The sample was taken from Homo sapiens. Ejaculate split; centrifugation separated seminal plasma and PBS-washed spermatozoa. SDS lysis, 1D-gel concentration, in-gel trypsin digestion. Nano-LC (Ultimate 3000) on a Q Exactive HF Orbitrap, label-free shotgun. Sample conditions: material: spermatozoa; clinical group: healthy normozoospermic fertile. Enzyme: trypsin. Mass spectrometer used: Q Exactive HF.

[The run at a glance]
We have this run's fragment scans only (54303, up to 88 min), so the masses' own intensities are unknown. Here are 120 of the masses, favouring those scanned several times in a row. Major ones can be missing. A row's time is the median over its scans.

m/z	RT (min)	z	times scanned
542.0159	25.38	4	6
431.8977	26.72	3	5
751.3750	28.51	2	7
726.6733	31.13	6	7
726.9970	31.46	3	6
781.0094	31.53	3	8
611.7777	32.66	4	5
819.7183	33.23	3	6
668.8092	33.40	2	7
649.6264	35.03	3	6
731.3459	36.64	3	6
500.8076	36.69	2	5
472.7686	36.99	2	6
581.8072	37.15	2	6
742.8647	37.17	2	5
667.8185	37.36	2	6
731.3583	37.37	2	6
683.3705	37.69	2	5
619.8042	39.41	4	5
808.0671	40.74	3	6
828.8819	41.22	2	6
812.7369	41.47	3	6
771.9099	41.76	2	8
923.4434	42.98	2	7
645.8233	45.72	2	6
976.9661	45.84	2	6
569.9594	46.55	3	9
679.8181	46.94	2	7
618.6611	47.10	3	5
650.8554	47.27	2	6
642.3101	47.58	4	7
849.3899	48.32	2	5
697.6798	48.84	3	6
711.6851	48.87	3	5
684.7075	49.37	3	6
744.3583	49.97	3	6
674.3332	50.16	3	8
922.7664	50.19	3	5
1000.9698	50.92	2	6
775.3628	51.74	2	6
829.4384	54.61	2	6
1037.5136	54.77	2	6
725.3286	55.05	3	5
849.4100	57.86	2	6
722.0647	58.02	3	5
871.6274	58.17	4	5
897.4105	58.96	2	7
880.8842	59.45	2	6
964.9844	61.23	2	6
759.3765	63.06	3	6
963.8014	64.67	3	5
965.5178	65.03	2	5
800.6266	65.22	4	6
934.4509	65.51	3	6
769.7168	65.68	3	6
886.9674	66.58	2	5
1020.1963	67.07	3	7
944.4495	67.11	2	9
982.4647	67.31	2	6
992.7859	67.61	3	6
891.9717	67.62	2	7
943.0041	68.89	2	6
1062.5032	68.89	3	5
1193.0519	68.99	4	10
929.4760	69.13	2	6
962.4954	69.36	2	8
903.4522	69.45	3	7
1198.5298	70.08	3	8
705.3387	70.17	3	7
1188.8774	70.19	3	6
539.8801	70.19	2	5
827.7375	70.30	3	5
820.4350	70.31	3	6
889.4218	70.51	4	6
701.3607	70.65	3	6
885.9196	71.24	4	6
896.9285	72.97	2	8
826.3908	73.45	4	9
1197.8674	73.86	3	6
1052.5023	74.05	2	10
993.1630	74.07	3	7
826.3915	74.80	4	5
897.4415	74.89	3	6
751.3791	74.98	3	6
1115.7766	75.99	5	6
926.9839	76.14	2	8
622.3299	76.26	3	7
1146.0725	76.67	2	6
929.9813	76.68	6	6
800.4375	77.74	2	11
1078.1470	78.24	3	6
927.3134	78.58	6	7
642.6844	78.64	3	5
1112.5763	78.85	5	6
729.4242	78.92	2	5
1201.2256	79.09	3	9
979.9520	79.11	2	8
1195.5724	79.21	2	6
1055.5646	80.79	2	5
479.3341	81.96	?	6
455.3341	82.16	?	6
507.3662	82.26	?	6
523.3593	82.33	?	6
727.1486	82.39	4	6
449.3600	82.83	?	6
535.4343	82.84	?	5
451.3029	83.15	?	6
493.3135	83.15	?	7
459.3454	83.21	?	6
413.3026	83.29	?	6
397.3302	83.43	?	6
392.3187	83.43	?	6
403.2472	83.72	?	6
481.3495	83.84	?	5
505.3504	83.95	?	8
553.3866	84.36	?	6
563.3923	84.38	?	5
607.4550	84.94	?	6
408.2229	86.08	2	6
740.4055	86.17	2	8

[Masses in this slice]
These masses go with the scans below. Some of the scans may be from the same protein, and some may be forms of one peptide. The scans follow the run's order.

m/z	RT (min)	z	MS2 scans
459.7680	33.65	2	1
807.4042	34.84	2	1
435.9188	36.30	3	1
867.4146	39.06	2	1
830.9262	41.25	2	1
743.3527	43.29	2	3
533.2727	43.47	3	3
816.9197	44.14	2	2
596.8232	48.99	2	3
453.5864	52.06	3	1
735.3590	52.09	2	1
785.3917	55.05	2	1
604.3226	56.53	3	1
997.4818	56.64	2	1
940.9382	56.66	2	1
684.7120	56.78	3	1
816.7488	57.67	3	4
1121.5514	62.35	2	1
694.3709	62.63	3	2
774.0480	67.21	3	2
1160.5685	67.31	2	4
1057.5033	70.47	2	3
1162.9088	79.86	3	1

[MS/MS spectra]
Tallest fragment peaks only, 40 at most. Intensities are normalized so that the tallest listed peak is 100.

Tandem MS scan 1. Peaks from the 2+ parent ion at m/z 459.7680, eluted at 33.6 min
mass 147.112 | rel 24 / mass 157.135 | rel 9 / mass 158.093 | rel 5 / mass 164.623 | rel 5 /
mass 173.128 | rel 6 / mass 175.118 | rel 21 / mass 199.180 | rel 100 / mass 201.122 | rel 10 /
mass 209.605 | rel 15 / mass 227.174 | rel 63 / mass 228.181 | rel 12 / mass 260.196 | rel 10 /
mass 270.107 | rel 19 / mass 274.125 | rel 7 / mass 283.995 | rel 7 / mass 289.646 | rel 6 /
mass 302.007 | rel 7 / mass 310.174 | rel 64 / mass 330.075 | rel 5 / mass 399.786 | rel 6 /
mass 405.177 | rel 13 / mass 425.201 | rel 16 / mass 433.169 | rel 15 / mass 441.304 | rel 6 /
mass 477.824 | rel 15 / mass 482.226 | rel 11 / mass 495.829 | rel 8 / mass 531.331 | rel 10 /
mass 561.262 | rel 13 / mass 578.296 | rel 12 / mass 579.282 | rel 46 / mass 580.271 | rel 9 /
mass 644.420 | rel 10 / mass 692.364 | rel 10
First choice: LLIPGN(+0.98)YK
P(correct): 99%
Source protein: Carboxypeptidase E (CPE, P16870)
Peak annotations: 147.112 y1 | 310.174 y2 | 425.201 y3 | 482.226 y4 | 579.282 y5 | 692.364 y6 | 227.174 b2 | 199.180 a2 | 270.107 int PGN(+0.98) | 433.169 int PGN(+0.98)Y

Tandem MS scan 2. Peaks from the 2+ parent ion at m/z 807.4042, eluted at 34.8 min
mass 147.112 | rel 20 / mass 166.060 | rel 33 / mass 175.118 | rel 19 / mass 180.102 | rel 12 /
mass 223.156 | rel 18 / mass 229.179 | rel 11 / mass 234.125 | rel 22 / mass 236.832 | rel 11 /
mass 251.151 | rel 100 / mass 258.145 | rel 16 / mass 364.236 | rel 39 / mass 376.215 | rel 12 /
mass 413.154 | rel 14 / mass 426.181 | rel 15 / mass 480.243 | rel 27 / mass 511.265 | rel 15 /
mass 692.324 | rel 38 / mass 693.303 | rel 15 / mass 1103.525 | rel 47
First choice: IHIM(+15.99)PSLNPDGFEK
P(correct): 90%
Source protein: Carboxypeptidase E (CPE, P16870)
Peak annotations: 147.112 y1 | 480.243 y4 | 692.324 y6 | 1103.525 y10 | 251.151 b2 | 364.236 b3 | 511.265 b4 | 258.145 y2-H2O | 223.156 a2

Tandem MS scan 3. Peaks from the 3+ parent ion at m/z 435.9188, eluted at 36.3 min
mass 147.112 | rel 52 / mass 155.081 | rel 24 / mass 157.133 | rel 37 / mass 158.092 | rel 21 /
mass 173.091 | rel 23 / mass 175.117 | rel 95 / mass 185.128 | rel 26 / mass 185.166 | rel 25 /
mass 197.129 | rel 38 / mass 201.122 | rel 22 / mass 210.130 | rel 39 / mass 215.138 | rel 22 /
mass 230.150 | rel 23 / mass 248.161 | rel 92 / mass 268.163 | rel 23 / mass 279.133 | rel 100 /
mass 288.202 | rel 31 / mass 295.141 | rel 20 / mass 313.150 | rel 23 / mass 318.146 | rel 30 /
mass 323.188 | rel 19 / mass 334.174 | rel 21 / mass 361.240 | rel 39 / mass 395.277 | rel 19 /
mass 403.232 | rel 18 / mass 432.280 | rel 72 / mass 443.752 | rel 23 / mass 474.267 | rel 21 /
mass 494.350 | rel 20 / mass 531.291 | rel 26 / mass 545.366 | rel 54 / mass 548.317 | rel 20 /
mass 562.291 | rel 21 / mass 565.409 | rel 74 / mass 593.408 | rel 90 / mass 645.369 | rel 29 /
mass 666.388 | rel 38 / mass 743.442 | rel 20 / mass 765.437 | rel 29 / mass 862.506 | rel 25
First choice: LTASAPGYLAITK
P(correct): 99%
Source protein: Carboxypeptidase E (CPE, P16870)
Peak annotations: 147.112 y1 | 248.161 y2 | 361.240 y3 | 432.280 y4 | 545.366 y5 | 765.437 y7 | 862.506 y8 | 215.138 b2 | 230.150 y2-H2O | 197.129 b2-H2O | 268.163 b3-H2O | 313.150 int SAPG | 318.146 int PGY | 334.174 int GYL

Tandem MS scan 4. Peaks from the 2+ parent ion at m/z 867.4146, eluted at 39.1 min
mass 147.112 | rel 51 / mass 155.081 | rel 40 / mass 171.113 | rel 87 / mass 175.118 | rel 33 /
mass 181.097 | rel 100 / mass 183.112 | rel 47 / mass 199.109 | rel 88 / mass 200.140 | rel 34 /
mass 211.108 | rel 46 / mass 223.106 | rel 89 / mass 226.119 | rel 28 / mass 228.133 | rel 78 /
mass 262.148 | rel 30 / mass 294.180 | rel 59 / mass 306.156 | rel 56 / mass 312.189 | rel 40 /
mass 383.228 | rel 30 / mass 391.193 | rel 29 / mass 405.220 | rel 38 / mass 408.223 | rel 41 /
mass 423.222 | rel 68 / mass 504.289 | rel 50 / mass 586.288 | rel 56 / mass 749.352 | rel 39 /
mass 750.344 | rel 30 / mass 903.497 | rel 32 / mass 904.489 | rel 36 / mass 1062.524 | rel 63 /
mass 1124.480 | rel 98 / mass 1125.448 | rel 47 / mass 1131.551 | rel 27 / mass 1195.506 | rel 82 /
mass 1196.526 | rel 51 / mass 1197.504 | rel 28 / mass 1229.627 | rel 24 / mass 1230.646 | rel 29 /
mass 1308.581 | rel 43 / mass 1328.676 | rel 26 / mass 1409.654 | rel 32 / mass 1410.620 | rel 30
First choice: LNPTLASC(+57.02)QYYFEK
P(correct): 99%
Source protein: Protein CIMAP1C (CIMAP1C, Q8IXM7)
Peak annotations: 147.112 y1 | 423.222 y3 | 586.288 y4 | 749.352 y5 | 1124.480 y8 | 1195.506 y9 | 1308.581 y10 | 1409.654 y11 | 228.133 b2 | 405.220 y3-H2O | 211.108 b2-NH3 | 408.223 b4-H2O | 200.140 a2 | 294.180 int PTL-H2O | 312.189 int PTL | 383.228 int PTLA

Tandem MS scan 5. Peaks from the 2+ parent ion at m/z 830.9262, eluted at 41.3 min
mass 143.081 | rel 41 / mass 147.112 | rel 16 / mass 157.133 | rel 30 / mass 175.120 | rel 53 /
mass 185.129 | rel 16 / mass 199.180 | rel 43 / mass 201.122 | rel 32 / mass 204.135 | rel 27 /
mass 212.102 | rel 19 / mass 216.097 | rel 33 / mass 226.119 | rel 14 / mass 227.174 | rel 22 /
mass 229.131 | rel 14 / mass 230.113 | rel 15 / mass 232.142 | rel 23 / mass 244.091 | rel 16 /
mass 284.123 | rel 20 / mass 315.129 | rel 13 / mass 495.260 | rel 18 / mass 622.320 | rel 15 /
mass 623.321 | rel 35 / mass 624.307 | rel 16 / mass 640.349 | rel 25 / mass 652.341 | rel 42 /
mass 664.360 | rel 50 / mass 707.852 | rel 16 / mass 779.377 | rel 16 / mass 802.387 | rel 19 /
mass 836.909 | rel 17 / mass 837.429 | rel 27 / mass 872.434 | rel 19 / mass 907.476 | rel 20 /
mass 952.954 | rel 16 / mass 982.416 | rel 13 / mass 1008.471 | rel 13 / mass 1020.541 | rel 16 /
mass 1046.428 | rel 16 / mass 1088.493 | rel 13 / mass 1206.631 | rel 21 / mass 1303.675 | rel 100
First choice: AASQPGELKDWFVGR
P(correct): 99%
Source protein: Carboxypeptidase E (CPE, P16870)
Peak annotations: 175.120 y1 | 232.142 y2 | 664.360 y5 | 779.377 y6 | 907.476 y7 | 1206.631 y10 | 1303.675 y11 | 652.341 y11²⁺ | 143.081 b2 | 230.113 b3 | 707.852 y12-NH3²⁺ | 212.102 b3-H2O | 216.097 int SQ | 226.119 int QP | 284.123 int PGE

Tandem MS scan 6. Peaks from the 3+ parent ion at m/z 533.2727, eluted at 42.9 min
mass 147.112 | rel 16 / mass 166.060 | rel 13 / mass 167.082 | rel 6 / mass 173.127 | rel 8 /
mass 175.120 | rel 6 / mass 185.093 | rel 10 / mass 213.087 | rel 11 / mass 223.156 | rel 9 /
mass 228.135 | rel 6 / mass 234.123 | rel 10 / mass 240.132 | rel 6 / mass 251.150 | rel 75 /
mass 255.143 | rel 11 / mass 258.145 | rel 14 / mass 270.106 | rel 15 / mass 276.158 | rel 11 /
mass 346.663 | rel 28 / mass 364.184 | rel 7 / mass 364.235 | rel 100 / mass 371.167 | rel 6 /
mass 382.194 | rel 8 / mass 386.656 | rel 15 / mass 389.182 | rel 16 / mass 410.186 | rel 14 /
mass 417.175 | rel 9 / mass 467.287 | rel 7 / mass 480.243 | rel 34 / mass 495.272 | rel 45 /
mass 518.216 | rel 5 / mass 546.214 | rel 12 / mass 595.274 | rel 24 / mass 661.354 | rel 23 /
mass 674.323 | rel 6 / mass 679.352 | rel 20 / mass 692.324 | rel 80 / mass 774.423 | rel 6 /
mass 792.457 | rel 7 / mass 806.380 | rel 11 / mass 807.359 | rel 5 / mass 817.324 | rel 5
Relative to scan 2, the neutral mass is about 16.00 Da lighter. Recurring here: that scan's b2, b3, y1, y4 and y6. Moved by the same mass: scan 2's b4 to 495.272.
First choice: IHIMPSLNPDGFEK
P(correct): 99%
Source protein: Carboxypeptidase E (CPE, P16870)
Peak annotations: 147.112 y1 | 276.158 y2 | 480.243 y4 | 595.274 y5 | 692.324 y6 | 346.663 y6²⁺ | 806.380 y7 | 674.323 y12²⁺ | 251.150 b2 | 364.235 b3 | 495.272 b4 | 679.352 b6 | 792.457 b7 | 258.145 y2-H2O | 661.354 b6-H2O | 774.423 b7-H2O | 223.156 a2 | 167.082 int PS-H2O | 185.093 int PS | 213.087 int PD | 228.135 int LN | 270.106 int PDG | 417.175 int PDGF

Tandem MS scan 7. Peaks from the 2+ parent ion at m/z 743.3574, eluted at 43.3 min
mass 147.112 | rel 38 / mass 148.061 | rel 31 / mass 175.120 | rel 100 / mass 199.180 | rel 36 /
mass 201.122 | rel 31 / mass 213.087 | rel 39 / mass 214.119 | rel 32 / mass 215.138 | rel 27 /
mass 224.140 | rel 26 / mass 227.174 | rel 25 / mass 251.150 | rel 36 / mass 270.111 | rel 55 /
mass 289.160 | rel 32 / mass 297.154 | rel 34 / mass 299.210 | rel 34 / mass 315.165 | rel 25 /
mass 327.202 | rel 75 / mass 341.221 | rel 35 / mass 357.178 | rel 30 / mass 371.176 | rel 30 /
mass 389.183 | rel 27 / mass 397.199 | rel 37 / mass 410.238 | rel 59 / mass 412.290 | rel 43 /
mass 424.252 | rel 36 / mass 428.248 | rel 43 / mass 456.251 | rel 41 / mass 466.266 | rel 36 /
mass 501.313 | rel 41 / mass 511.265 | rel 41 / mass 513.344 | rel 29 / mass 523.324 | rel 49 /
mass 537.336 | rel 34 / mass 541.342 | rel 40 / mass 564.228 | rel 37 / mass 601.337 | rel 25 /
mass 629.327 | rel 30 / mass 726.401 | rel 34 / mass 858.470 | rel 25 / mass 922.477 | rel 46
Relative to scan 2, this peptide measures about 128.09 Da lighter. Recurring here: scan 2's b2 and b4. Moved by the same mass: that scan's y6 to 564.228 (y5 here).
First choice: IHIM(+15.99)PSLNPDGFE
P(correct): 70%
Source protein: Carboxypeptidase E (CPE, P16870), if the peptide is right
Peak annotations: 148.061 y1 | 564.228 y5 | 251.150 b2 | 511.265 b4 | 922.477 b8

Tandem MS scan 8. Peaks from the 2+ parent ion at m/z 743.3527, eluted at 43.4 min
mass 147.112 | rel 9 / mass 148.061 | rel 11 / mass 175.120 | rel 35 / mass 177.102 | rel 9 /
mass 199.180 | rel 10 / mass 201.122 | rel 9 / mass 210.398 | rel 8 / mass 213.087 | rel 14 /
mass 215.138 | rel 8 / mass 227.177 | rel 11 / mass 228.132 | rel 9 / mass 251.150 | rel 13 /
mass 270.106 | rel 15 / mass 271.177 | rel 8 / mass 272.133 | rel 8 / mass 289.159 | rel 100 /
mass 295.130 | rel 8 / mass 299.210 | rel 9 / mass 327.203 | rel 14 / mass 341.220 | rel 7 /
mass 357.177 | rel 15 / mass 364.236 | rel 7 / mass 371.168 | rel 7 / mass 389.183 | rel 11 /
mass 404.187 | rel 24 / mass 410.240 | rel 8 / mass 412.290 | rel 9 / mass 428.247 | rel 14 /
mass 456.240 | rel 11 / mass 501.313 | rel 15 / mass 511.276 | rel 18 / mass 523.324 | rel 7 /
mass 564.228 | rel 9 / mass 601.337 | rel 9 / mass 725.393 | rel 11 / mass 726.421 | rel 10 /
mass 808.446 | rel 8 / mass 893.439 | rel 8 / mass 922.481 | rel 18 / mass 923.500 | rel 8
Compared with scan 2, the neutral mass is about 128.10 Da lighter. Shared peaks include that scan's b2, b3 and b4. Moved by the same mass: scan 2's y6 to 564.228 (y5 here).
First choice: IHIM(+15.99)PSLNPDGFE
P(correct): 99%
Source protein: Carboxypeptidase E (CPE, P16870)
Peak annotations: 148.061 y1 | 295.130 y2 | 564.228 y5 | 251.150 b2 | 364.236 b3 | 511.276 b4 | 808.446 b7 | 922.481 b8

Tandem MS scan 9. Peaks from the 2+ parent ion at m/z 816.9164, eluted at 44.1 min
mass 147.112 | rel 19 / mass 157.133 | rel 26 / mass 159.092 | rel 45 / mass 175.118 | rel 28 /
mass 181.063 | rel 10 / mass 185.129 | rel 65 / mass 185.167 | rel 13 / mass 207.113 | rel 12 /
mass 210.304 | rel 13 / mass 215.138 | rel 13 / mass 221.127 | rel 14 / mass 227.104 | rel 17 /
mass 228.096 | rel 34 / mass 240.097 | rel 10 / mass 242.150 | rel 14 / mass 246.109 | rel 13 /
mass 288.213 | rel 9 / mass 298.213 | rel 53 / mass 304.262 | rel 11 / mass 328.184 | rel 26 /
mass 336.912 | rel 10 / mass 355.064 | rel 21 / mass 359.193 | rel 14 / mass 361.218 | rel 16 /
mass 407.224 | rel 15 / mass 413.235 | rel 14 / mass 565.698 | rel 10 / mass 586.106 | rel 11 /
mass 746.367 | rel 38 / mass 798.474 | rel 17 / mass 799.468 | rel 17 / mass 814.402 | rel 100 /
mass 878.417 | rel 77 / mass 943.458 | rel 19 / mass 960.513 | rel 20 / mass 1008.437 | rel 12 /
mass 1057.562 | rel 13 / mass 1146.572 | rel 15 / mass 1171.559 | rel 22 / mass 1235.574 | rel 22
First choice: SSALQWLTPEQTSGK
P(correct): 85%
Source protein: Leukotriene A-4 hydrolase (LTA4H, P09960)
Peak annotations: 147.112 y1 | 746.367 y7 | 960.513 y9 | 1146.572 y10 | 246.109 b3 | 359.193 b4 | 943.458 y9-NH3 | 228.096 b3-H2O | 159.092 immonium W

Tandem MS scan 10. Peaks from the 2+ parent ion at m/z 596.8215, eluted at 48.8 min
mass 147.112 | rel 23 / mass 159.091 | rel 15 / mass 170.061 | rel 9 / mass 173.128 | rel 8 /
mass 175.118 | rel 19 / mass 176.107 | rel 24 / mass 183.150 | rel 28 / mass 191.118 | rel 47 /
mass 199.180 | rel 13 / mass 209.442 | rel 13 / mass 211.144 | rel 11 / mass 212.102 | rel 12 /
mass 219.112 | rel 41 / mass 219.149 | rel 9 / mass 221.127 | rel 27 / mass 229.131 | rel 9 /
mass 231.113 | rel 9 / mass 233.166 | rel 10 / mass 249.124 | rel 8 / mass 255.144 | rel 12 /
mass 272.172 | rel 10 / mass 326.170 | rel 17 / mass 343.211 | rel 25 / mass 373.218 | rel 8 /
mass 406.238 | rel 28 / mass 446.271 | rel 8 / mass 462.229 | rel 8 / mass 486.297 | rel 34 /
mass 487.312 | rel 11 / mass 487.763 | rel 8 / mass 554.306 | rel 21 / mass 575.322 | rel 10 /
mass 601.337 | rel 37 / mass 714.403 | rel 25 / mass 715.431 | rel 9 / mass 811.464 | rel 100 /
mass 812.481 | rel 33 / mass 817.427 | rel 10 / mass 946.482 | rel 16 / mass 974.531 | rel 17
First choice: FAYPLDLTPR
P(correct): 99%
Source protein: Protein CIMAP1C (CIMAP1C, Q8IXM7)
Peak annotations: 175.118 y1 | 272.172 y2 | 373.218 y3 | 486.297 y4 | 601.337 y5 | 714.403 y6 | 811.464 y7 | 406.238 y7²⁺ | 974.531 y8 | 487.763 y8²⁺ | 219.112 b2 | 255.144 y2-NH3 | 191.118 a2 | 183.150 int PL-CO | 211.144 int PL | 326.170 int PLD

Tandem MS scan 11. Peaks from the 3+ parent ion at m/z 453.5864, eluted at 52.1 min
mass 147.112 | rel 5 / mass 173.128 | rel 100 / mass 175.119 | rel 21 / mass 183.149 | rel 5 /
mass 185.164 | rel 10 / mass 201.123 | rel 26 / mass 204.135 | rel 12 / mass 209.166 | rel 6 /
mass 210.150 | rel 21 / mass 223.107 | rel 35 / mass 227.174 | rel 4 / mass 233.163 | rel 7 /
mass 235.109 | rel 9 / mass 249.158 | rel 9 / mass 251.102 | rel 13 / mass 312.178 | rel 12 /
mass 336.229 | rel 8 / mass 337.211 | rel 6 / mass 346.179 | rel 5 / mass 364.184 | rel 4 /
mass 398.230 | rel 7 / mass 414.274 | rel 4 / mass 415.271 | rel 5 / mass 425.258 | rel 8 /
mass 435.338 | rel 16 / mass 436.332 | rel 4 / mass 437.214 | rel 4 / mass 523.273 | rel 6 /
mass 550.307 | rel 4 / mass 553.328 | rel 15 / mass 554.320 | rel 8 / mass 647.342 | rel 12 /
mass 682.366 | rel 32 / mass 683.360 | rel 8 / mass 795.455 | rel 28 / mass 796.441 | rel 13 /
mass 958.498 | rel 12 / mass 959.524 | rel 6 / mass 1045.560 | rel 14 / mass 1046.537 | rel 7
First choice: SLISYLEQIHR
P(correct): 99%
Source protein: Carboxypeptidase E (CPE, P16870)
Peak annotations: 175.119 y1 | 312.178 y2 | 425.258 y3 | 553.328 y4 | 682.366 y5 | 795.455 y6 | 398.230 y6²⁺ | 958.498 y7 | 1045.560 y8 | 523.273 y8²⁺ | 201.123 b2 | 173.128 a2 | 223.107 int SY-CO | 227.174 int LI | 251.102 int SY | 346.179 int ISY-H2O | 364.184 int ISY

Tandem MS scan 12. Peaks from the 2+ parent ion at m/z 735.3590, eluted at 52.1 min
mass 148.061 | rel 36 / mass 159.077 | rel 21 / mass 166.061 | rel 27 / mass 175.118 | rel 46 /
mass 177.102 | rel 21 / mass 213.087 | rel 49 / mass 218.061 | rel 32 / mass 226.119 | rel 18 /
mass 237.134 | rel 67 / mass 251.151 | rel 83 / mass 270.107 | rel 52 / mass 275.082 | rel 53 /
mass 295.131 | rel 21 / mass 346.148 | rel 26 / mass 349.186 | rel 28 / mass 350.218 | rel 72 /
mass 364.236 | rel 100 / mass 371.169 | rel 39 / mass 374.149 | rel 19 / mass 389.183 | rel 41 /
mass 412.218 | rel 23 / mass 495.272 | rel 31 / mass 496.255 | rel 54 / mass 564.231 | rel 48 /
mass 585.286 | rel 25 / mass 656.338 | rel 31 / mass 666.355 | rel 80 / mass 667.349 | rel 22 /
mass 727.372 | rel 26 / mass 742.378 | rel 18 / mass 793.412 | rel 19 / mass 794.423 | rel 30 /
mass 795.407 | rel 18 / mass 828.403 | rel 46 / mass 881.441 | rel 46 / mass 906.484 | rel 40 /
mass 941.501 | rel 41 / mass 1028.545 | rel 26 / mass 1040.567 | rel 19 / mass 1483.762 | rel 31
Relative to scan 8, the neutral mass is about 15.99 Da lighter. Shared peaks include that scan's b2, b3, y1, y2 and y5. Moved by the same mass: scan 8's b8 to 906.484.
First choice: IHIMPSLNPDGFE
P(correct): 98%
Source protein: Carboxypeptidase E (CPE, P16870)
Peak annotations: 148.061 y1 | 295.131 y2 | 564.231 y5 | 251.151 b2 | 364.236 b3 | 495.272 b4 | 906.484 b8 | 270.107 int PDG | 412.218 int PSLN

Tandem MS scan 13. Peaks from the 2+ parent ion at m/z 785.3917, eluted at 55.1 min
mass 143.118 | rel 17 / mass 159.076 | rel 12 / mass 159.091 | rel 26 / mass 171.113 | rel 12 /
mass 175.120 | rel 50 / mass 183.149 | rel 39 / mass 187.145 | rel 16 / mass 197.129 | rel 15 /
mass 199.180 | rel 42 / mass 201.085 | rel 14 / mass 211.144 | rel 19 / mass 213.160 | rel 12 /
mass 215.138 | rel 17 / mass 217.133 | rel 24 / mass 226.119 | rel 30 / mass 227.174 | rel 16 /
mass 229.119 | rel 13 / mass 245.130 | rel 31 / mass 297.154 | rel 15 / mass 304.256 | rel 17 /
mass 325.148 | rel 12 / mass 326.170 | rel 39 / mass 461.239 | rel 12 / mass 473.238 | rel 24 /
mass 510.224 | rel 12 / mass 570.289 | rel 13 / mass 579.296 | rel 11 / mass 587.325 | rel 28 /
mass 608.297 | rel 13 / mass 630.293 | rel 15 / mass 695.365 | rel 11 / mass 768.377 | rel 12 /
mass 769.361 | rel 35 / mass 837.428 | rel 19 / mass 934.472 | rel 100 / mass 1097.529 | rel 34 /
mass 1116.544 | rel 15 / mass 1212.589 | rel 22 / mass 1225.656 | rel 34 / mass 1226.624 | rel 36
First choice: FPIDYPYSPPAFR
P(correct): 99%
Source protein: Ubiquitin-conjugating enzyme E2 R1 (CDC34, P49427)
Peak annotations: 175.120 y1 | 587.325 y5 | 837.428 y7 | 934.472 y8 | 1097.529 y9 | 1212.589 y10 | 245.130 b2 | 473.238 b4 | 217.133 a2 | 326.170 int PID

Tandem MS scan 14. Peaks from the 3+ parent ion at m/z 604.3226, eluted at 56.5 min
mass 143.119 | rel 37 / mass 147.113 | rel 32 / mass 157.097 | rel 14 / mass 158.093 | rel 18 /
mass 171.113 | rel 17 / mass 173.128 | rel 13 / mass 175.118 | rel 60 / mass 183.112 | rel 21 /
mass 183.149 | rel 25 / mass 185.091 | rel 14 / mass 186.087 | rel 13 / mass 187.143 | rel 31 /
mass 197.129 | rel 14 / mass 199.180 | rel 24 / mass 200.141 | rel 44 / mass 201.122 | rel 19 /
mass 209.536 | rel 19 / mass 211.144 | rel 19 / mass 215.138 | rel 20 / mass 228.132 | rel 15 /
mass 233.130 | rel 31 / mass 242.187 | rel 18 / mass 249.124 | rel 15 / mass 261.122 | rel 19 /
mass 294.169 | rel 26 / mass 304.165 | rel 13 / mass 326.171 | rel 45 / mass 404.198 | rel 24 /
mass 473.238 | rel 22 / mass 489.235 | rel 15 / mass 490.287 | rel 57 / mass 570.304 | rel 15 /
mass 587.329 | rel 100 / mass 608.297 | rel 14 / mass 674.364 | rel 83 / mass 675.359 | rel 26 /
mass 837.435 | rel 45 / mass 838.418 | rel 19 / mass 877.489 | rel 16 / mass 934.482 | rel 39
Compared with scan 13, the neutral mass is about 241.18 Da heavier. Recurring here: scan 13's y1, y5, y7 and y8.
First choice: LKFPIDYPYSPPAFR
P(correct): 99%
Source protein: Ubiquitin-conjugating enzyme E2 R1 (CDC34, P49427)
Peak annotations: 175.118 y1 | 490.287 y4 | 587.329 y5 | 294.169 y5²⁺ | 674.364 y6 | 837.435 y7 | 934.482 y8 | 242.187 b2 | 877.489 b7 | 158.093 y1-NH3 | 570.304 y5-NH3 | 157.097 int SP-CO | 183.149 int PI-CO | 185.091 int SP | 211.144 int PI | 233.130 int YP-CO | 261.122 int YP | 326.171 int PID | 473.238 int FPID | 489.235 int PIDY

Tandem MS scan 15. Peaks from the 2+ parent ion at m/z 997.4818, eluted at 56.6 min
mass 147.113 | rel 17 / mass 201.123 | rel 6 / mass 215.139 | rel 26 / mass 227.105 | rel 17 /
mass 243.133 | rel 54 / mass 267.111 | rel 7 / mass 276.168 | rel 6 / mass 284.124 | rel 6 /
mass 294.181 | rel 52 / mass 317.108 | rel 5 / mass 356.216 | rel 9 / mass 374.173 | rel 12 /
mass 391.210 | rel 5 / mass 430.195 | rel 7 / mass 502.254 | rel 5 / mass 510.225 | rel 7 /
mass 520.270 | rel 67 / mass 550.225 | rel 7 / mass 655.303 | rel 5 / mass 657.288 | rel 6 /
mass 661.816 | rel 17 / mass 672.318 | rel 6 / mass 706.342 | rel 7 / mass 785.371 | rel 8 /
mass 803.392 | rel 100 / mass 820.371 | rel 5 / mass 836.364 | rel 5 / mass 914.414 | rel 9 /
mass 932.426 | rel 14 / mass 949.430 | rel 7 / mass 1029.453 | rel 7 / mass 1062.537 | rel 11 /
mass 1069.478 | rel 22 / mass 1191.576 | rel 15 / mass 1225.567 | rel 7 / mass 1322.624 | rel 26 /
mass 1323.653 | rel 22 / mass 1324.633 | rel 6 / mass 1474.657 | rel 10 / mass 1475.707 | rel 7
First choice: IELSDNPGVHEPGEPEFK
P(correct): 99%
Source protein: Carboxypeptidase E (CPE, P16870)
Peak annotations: 147.113 y1 | 294.181 y2 | 520.270 y4 | 706.342 y6 | 803.392 y7 | 932.426 y8 | 1069.478 y9 | 1225.567 y11 | 1322.624 y12 | 661.816 y12²⁺ | 243.133 b2 | 356.216 b3 | 672.318 b6 | 1062.537 b10 | 1191.576 b11 | 1474.657 b14 | 276.168 y2-H2O | 502.254 y4-H2O | 785.371 y7-H2O | 914.414 y8-H2O | 655.303 b6-NH3 | 215.139 a2 | 201.123 int LS | 284.124 int EPG | 317.108 int SDN | 657.288 int PGEPEF

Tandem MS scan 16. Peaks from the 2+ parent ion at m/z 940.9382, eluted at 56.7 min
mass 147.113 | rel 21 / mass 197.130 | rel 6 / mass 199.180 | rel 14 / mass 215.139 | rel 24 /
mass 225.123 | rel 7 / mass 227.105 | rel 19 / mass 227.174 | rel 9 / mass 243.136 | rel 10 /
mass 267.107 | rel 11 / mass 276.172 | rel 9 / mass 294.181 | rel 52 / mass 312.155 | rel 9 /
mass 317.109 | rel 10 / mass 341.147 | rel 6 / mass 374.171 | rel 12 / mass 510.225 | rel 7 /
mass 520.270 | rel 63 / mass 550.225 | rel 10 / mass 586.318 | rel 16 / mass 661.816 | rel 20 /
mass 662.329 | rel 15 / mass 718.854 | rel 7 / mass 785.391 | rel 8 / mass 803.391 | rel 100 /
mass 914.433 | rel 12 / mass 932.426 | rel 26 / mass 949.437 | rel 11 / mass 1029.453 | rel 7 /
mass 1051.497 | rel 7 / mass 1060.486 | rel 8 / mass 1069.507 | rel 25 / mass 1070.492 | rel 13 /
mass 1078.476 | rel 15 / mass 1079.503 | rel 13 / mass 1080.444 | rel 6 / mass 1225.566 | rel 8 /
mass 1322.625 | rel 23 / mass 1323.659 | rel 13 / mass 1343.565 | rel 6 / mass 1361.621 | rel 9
Against scan 15, this peptide measures about 113.09 Da lighter. Shared peaks include that scan's y1, y2, y4, y7, y8, y11, y12 and y12²⁺. Moved by the same mass: scan 15's b3 to 243.136 (b2 here), b10 to 949.437 (b9 here), b11 to 1078.476 (b10 here).
First choice: ELSDNPGVHEPGEPEFK
P(correct): 99%
Source protein: Carboxypeptidase E (CPE, P16870) (or a close relative)
Peak annotations: 147.113 y1 | 294.181 y2 | 520.270 y4 | 803.391 y7 | 932.426 y8 | 1069.507 y9 | 1225.566 y11 | 1322.625 y12 | 661.816 y12²⁺ | 718.854 y13²⁺ | 243.136 b2 | 949.437 b9 | 1078.476 b10 | 1361.621 b13 | 276.172 y2-H2O | 785.391 y7-H2O | 914.433 y8-H2O | 1051.497 y9-H2O | 225.123 b2-H2O | 312.155 b3-H2O | 1060.486 b10-H2O | 1343.565 b13-H2O | 215.139 a2 | 267.107 int HE | 317.109 int SDN | 374.171 int PEF

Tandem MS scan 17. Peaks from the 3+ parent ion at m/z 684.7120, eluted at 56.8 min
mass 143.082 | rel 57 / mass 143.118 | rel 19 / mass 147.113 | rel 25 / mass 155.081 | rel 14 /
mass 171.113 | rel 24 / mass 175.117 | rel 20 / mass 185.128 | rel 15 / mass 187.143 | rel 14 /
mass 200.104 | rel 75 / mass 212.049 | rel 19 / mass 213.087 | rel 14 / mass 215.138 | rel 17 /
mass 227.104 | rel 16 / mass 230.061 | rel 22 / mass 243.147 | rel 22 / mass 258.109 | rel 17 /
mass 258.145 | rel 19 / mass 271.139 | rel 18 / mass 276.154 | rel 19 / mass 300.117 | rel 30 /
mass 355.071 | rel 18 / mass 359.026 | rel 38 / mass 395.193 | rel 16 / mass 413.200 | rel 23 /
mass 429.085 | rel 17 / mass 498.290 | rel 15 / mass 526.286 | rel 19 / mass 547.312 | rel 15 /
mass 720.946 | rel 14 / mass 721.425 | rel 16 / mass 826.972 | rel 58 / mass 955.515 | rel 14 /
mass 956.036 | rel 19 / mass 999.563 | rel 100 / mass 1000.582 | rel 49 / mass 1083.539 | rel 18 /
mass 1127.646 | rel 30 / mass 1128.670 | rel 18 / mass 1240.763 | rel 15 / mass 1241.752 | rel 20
First choice: AAGAEPDSILKPELLSAIEK
P(correct): 99%
Source protein: UBX domain-containing protein 6 (UBXN6, Q9BZV1)
Peak annotations: 147.113 y1 | 276.154 y2 | 547.312 y5 | 999.563 y9 | 1127.646 y10 | 1240.763 y11 | 720.946 y13²⁺ | 826.972 y15²⁺ | 955.515 y18²⁺ | 143.082 b2 | 200.104 b3 | 271.139 b4 | 258.145 y2-H2O | 243.147 a4 | 185.128 int AI | 213.087 int PD | 227.104 int EP | 258.109 int GAE | 300.117 int PDS | 413.200 int PDSI | 526.286 int PDSIL

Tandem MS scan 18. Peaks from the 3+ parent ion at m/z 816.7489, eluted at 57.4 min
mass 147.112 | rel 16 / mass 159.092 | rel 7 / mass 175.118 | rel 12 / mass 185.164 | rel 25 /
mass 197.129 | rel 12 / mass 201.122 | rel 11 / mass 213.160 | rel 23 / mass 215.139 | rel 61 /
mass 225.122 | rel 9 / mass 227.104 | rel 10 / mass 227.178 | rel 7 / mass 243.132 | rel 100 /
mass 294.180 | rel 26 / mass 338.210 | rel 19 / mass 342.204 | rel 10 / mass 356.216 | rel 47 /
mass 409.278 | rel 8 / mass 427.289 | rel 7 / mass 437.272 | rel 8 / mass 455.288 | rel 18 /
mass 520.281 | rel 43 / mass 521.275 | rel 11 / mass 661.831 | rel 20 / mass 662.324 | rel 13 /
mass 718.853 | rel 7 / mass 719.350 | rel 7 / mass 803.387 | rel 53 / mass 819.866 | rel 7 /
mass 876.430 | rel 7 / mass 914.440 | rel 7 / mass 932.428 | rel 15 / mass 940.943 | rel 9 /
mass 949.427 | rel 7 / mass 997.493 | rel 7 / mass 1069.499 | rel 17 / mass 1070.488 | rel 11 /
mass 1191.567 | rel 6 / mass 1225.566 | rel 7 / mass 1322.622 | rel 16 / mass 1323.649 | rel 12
Relative to scan 15, this peptide measures about 454.28 Da heavier. Recurring here: that scan's y2, y4, y7, y8, y9, y11, y12 and y12²⁺.
First choice: ELLVIELSDNPGVHEPGEPEFK
P(correct): 99%
Source protein: Carboxypeptidase E (CPE, P16870)
Peak annotations: 147.112 y1 | 294.180 y2 | 520.281 y4 | 803.387 y7 | 932.428 y8 | 1069.499 y9 | 1225.566 y11 | 1322.622 y12 | 661.831 y12²⁺ | 718.853 y13²⁺ | 819.866 y15²⁺ | 876.430 y16²⁺ | 940.943 y17²⁺ | 997.493 y18²⁺ | 243.132 b2 | 356.216 b3 | 455.288 b4 | 914.440 y8-H2O | 225.122 b2-H2O | 338.210 b3-H2O | 437.272 b4-H2O | 215.139 a2 | 427.289 a4 | 185.164 int LV-CO | 201.122 int LS | 213.160 int LV | 227.104 int EP | 342.204 int VIE | 719.350 y13²⁺ isotope

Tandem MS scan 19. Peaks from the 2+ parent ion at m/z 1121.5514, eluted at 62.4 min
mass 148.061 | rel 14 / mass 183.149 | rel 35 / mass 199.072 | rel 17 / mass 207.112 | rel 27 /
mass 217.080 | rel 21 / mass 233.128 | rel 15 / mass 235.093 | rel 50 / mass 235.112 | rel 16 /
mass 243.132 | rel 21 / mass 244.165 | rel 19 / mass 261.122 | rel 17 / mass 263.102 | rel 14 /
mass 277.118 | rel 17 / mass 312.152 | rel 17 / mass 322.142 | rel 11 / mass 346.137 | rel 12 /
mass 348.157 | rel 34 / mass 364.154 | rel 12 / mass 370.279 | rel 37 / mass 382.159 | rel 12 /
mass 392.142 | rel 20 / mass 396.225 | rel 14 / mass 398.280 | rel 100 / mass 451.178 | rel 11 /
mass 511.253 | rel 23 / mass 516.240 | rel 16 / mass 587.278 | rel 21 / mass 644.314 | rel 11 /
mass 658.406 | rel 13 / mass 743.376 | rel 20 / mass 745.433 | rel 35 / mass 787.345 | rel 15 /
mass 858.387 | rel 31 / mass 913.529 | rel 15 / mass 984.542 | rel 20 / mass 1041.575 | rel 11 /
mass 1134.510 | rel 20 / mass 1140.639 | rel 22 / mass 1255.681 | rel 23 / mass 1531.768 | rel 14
First choice: KVAVPYSPAAGVDFELESFSE
P(correct): 99%
Source protein: Carboxypeptidase E (CPE, P16870)
Peak annotations: 148.061 y1 | 235.093 y2 | 382.159 y3 | 398.280 b4 | 745.433 b7 | 913.529 b9 | 984.542 b10 | 1041.575 b11 | 1140.639 b12 | 1255.681 b13 | 1531.768 b15 | 217.080 y2-H2O | 364.154 y3-H2O | 451.178 y4-H2O | 370.279 a4 | 233.128 int PY-CO | 261.122 int PY | 263.102 int DF | 277.118 int FE | 322.142 int SFS | 348.157 int PYS | 396.225 int PAAGV | 511.253 int PAAGVD

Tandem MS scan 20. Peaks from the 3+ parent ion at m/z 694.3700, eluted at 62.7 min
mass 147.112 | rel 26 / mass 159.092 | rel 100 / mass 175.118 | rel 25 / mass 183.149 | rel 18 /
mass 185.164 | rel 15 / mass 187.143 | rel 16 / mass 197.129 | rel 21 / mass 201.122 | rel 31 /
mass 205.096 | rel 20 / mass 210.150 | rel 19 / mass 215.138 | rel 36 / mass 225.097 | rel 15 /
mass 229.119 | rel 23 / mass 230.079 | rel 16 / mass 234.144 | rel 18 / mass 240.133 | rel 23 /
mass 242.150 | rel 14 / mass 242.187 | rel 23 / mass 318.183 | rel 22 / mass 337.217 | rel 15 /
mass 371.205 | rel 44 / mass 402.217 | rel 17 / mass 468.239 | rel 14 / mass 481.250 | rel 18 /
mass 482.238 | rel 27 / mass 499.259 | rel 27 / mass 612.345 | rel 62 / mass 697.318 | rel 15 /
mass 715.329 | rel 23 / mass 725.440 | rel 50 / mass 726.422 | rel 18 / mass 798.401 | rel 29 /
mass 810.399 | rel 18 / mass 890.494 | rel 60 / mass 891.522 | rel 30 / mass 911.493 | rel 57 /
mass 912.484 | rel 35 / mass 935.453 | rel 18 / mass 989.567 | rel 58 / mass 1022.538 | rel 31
First choice: EKDNIDITLQWLIQHSK
P(correct): 99%
Source protein: ADP-ribosylation factor-like protein 8B (ARL8B, Q9NVJ2) (or a close relative)
Peak annotations: 147.112 y1 | 234.144 y2 | 371.205 y3 | 499.259 y4 | 612.345 y5 | 725.440 y6 | 911.493 y7 | 912.484 y15²⁺ | 715.329 b6 | 481.250 y4-H2O | 482.238 y4-NH3 | 1022.538 y8-NH3 | 240.133 b2-H2O | 697.318 b6-H2O | 810.399 b7-H2O | 187.143 int IT-CO | 197.129 int IT-H2O | 201.122 int ID-CO | 215.138 int IT | 225.097 int HS | 229.119 int ID | 242.150 int LQ | 159.092 immonium W

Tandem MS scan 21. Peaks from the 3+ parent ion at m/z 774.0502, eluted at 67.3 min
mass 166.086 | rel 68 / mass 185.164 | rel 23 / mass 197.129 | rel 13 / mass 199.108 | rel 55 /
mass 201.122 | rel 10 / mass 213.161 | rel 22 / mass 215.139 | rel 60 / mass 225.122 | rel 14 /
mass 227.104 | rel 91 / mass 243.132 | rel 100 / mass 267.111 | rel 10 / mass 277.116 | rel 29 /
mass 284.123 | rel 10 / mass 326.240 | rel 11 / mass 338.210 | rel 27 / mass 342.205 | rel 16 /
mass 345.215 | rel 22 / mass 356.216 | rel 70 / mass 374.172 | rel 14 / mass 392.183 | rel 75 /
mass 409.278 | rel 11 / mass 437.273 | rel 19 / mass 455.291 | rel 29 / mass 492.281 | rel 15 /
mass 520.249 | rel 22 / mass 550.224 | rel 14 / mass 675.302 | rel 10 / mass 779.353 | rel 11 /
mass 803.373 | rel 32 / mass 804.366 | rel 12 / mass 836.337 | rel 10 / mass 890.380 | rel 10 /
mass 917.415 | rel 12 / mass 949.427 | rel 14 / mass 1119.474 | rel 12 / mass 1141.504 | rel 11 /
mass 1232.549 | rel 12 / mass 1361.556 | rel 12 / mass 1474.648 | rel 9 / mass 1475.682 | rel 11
Against scan 18, the neutral mass is about 128.10 Da lighter. The peaks in common include scan 18's b2, b3 and b4. Moved by the same mass: scan 18's y2 to 166.086 (y1 here), y4 to 392.183 (y3 here), y7 to 675.302 (y6 here).
First choice: ELLVIELSDNPGVHEPGEPEF
P(correct): 90%
Source protein: Carboxypeptidase E (CPE, P16870)
Peak annotations: 166.086 y1 | 392.183 y3 | 675.302 y6 | 243.132 b2 | 356.216 b3 | 455.291 b4 | 277.116 y2-H2O | 374.172 y3-H2O | 803.373 y15-H2O²⁺ | 225.122 b2-H2O | 338.210 b3-H2O | 437.273 b4-H2O | 215.139 a2 | 185.164 int LV-CO | 199.108 int EP-CO | 201.122 int LS | 213.161 int LV | 227.104 int EP | 267.111 int HE | 284.123 int EPG | 342.205 int VIE | 520.249 int PGVHE

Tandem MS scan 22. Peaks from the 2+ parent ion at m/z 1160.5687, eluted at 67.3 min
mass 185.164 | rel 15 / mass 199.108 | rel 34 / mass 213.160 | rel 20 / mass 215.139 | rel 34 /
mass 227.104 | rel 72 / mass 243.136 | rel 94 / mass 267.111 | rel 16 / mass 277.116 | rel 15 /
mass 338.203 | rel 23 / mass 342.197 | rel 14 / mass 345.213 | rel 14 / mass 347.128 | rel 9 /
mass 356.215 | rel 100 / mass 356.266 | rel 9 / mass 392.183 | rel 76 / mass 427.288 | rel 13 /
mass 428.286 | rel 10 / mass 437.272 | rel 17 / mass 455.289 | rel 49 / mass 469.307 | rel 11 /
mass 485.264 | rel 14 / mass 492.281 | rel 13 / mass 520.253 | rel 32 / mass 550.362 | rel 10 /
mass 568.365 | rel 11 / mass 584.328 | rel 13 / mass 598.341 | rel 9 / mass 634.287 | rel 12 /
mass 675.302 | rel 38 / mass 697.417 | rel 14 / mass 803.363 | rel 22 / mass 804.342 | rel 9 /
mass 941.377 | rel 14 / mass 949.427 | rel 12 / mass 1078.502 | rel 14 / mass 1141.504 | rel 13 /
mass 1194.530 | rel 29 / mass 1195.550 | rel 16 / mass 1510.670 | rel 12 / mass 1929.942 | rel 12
Same neutral mass as scan 21, in a different charge state and at about the same time. Recurring here: that scan's b2, b3, b4, y3 and y6.
First choice: ELLVIELSDNPGVHEPGEPEF
P(correct): 99%
Source protein: Carboxypeptidase E (CPE, P16870)
Peak annotations: 392.183 y3 | 675.302 y6 | 804.342 y7 | 1194.530 y11 | 1510.670 y14 | 243.136 b2 | 356.215 b3 | 455.289 b4 | 568.365 b5 | 697.417 b6 | 277.116 y2-H2O | 803.363 y15-H2O²⁺ | 338.203 b3-H2O | 437.272 b4-H2O | 550.362 b5-H2O | 215.139 a2 | 185.164 int LV-CO | 199.108 int EP-CO | 213.160 int LV | 227.104 int EP | 267.111 int HE | 520.253 int PGVHE

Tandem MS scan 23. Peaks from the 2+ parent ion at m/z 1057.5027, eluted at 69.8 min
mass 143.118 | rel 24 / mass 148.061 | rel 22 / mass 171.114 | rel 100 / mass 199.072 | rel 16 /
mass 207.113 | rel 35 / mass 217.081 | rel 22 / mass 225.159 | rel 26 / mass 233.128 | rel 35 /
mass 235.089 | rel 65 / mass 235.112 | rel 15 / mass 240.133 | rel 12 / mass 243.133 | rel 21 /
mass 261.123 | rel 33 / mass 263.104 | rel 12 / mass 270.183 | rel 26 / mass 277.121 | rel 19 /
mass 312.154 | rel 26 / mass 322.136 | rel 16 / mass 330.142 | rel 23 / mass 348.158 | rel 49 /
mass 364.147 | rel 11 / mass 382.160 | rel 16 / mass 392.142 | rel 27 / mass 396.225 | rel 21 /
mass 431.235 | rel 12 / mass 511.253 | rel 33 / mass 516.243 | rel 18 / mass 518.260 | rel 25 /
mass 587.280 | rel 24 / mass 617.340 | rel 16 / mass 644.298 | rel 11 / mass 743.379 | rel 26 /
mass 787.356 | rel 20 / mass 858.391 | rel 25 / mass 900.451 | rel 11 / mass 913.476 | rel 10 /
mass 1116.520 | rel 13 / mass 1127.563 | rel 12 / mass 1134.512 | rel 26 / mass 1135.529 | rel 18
Compared with scan 19, the neutral mass is about 128.10 Da lighter. Recurring here: that scan's y1, y2 and y3. Moved by the same mass: that scan's b4 to 270.183 (b3 here), b7 to 617.340 (b6 here), b11 to 913.476 (b10 here), b13 to 1127.563 (b12 here).
First choice: VAVPYSPAAGVDFELESFSE
P(correct): 90%
Source protein: Carboxypeptidase E (CPE, P16870)
Peak annotations: 148.061 y1 | 235.089 y2 | 382.160 y3 | 171.114 b2 | 270.183 b3 | 617.340 b6 | 913.476 b10 | 1127.563 b12 | 217.081 y2-H2O | 364.147 y3-H2O | 143.118 a2 | 240.133 int PAA | 330.142 int PYS-H2O | 348.158 int PYS | 396.225 int PAAGV | 511.253 int PAAGVD | 516.243 int PYSPA | 587.280 int PYSPAA

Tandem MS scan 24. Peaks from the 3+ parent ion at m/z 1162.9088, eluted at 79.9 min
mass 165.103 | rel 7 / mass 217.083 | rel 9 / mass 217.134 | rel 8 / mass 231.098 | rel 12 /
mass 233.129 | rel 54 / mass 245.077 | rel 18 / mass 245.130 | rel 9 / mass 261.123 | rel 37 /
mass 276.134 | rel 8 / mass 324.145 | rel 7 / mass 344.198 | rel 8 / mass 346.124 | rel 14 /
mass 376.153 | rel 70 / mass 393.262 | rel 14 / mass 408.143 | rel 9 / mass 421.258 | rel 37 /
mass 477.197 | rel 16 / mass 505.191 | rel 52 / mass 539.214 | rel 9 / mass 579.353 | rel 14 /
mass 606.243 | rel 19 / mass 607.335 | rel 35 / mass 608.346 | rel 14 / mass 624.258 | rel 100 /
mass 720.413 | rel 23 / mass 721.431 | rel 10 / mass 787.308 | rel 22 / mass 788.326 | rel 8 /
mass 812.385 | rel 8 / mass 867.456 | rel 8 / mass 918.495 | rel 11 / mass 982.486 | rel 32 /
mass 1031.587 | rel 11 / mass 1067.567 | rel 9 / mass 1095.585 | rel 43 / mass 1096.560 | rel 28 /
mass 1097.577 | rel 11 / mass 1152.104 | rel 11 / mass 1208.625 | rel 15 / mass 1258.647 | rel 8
First choice: AVIHWIM(+15.99)DIPFVLSANLHGGDLVANYPYDET
P(correct): 90%
Source protein: Carboxypeptidase E (CPE, P16870)
Peak annotations: 624.258 y5 | 787.308 y6 | 421.258 b4 | 607.335 b5 | 720.413 b6 | 867.456 b7 | 982.486 b8 | 1095.585 b9 | 1152.104 b21²⁺ | 1208.625 b22²⁺ | 231.098 y2-H2O | 346.124 y3-H2O | 606.243 y5-H2O | 393.262 a4 | 1067.567 a9 | 217.083 int DE-CO | 217.134 int PF-CO | 233.129 int YP-CO | 245.077 int DE | 245.130 int PF | 261.123 int YP | 324.145 int HW | 344.198 int PFV | 376.153 int IM(+15.99)D | 408.143 int YDE | 505.191 int PYDE | 539.214 int YPYD

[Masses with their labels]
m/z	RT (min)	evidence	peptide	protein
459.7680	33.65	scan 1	LLIPGN(+0.98)YK	CPE
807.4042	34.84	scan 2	IHIM(+15.99)PSLNPDGFEK	CPE
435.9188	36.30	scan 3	LTASAPGYLAITK	CPE
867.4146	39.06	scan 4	LNPTLASC(+57.02)QYYFEK	CIMAP1C
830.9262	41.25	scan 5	AASQPGELKDWFVGR	CPE
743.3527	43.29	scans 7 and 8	IHIM(+15.99)PSLNPDGFE	CPE
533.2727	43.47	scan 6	IHIMPSLNPDGFEK	CPE
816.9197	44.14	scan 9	SSALQWLTPEQTSGK	LTA4H
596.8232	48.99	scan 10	FAYPLDLTPR	CIMAP1C
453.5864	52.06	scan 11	SLISYLEQIHR	CPE
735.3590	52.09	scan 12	IHIMPSLNPDGFE	CPE
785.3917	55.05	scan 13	FPIDYPYSPPAFR	CDC34
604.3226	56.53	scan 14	LKFPIDYPYSPPAFR	CDC34
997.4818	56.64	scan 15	IELSDNPGVHEPGEPEFK	CPE
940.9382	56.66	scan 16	ELSDNPGVHEPGEPEFK	CPE (or a close relative)
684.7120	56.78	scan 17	AAGAEPDSILKPELLSAIEK	UBXN6
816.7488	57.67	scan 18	ELLVIELSDNPGVHEPGEPEFK	CPE
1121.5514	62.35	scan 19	KVAVPYSPAAGVDFELESFSE	CPE
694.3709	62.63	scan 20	EKDNIDITLQWLIQHSK	ARL8B (or a close relative)
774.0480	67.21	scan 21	ELLVIELSDNPGVHEPGEPEF	CPE
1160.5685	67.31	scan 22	ELLVIELSDNPGVHEPGEPEF	CPE
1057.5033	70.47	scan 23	VAVPYSPAAGVDFELESFSE	CPE
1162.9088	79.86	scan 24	AVIHWIM(+15.99)DIPFVLSANLHGGDLVANYPYDET	CPE

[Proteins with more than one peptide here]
- Scans 1, 2, 3, 5, 6, 8, 11, 12, 15, 16, 18, 19, 21, 22, 23 and 24: 13 peptides of Carboxypeptidase E (CPE, P16870). These scans cover residues 87-108, 151-179, 231-261, 364-374 and 413-454 of its 476 residues. 1 of the peptides could also come from a close relative. Scan 7 may belong here too.
- Scans 4 and 10: 2 peptides of Protein CIMAP1C (CIMAP1C, Q8IXM7). These scans cover residues 116-129 and 225-234 of its 274 residues.
- Scans 13 and 14: 2 peptides of Ubiquitin-conjugating enzyme E2 R1 (CDC34, P49427). These scans cover residues 62-76 of its 236 residues.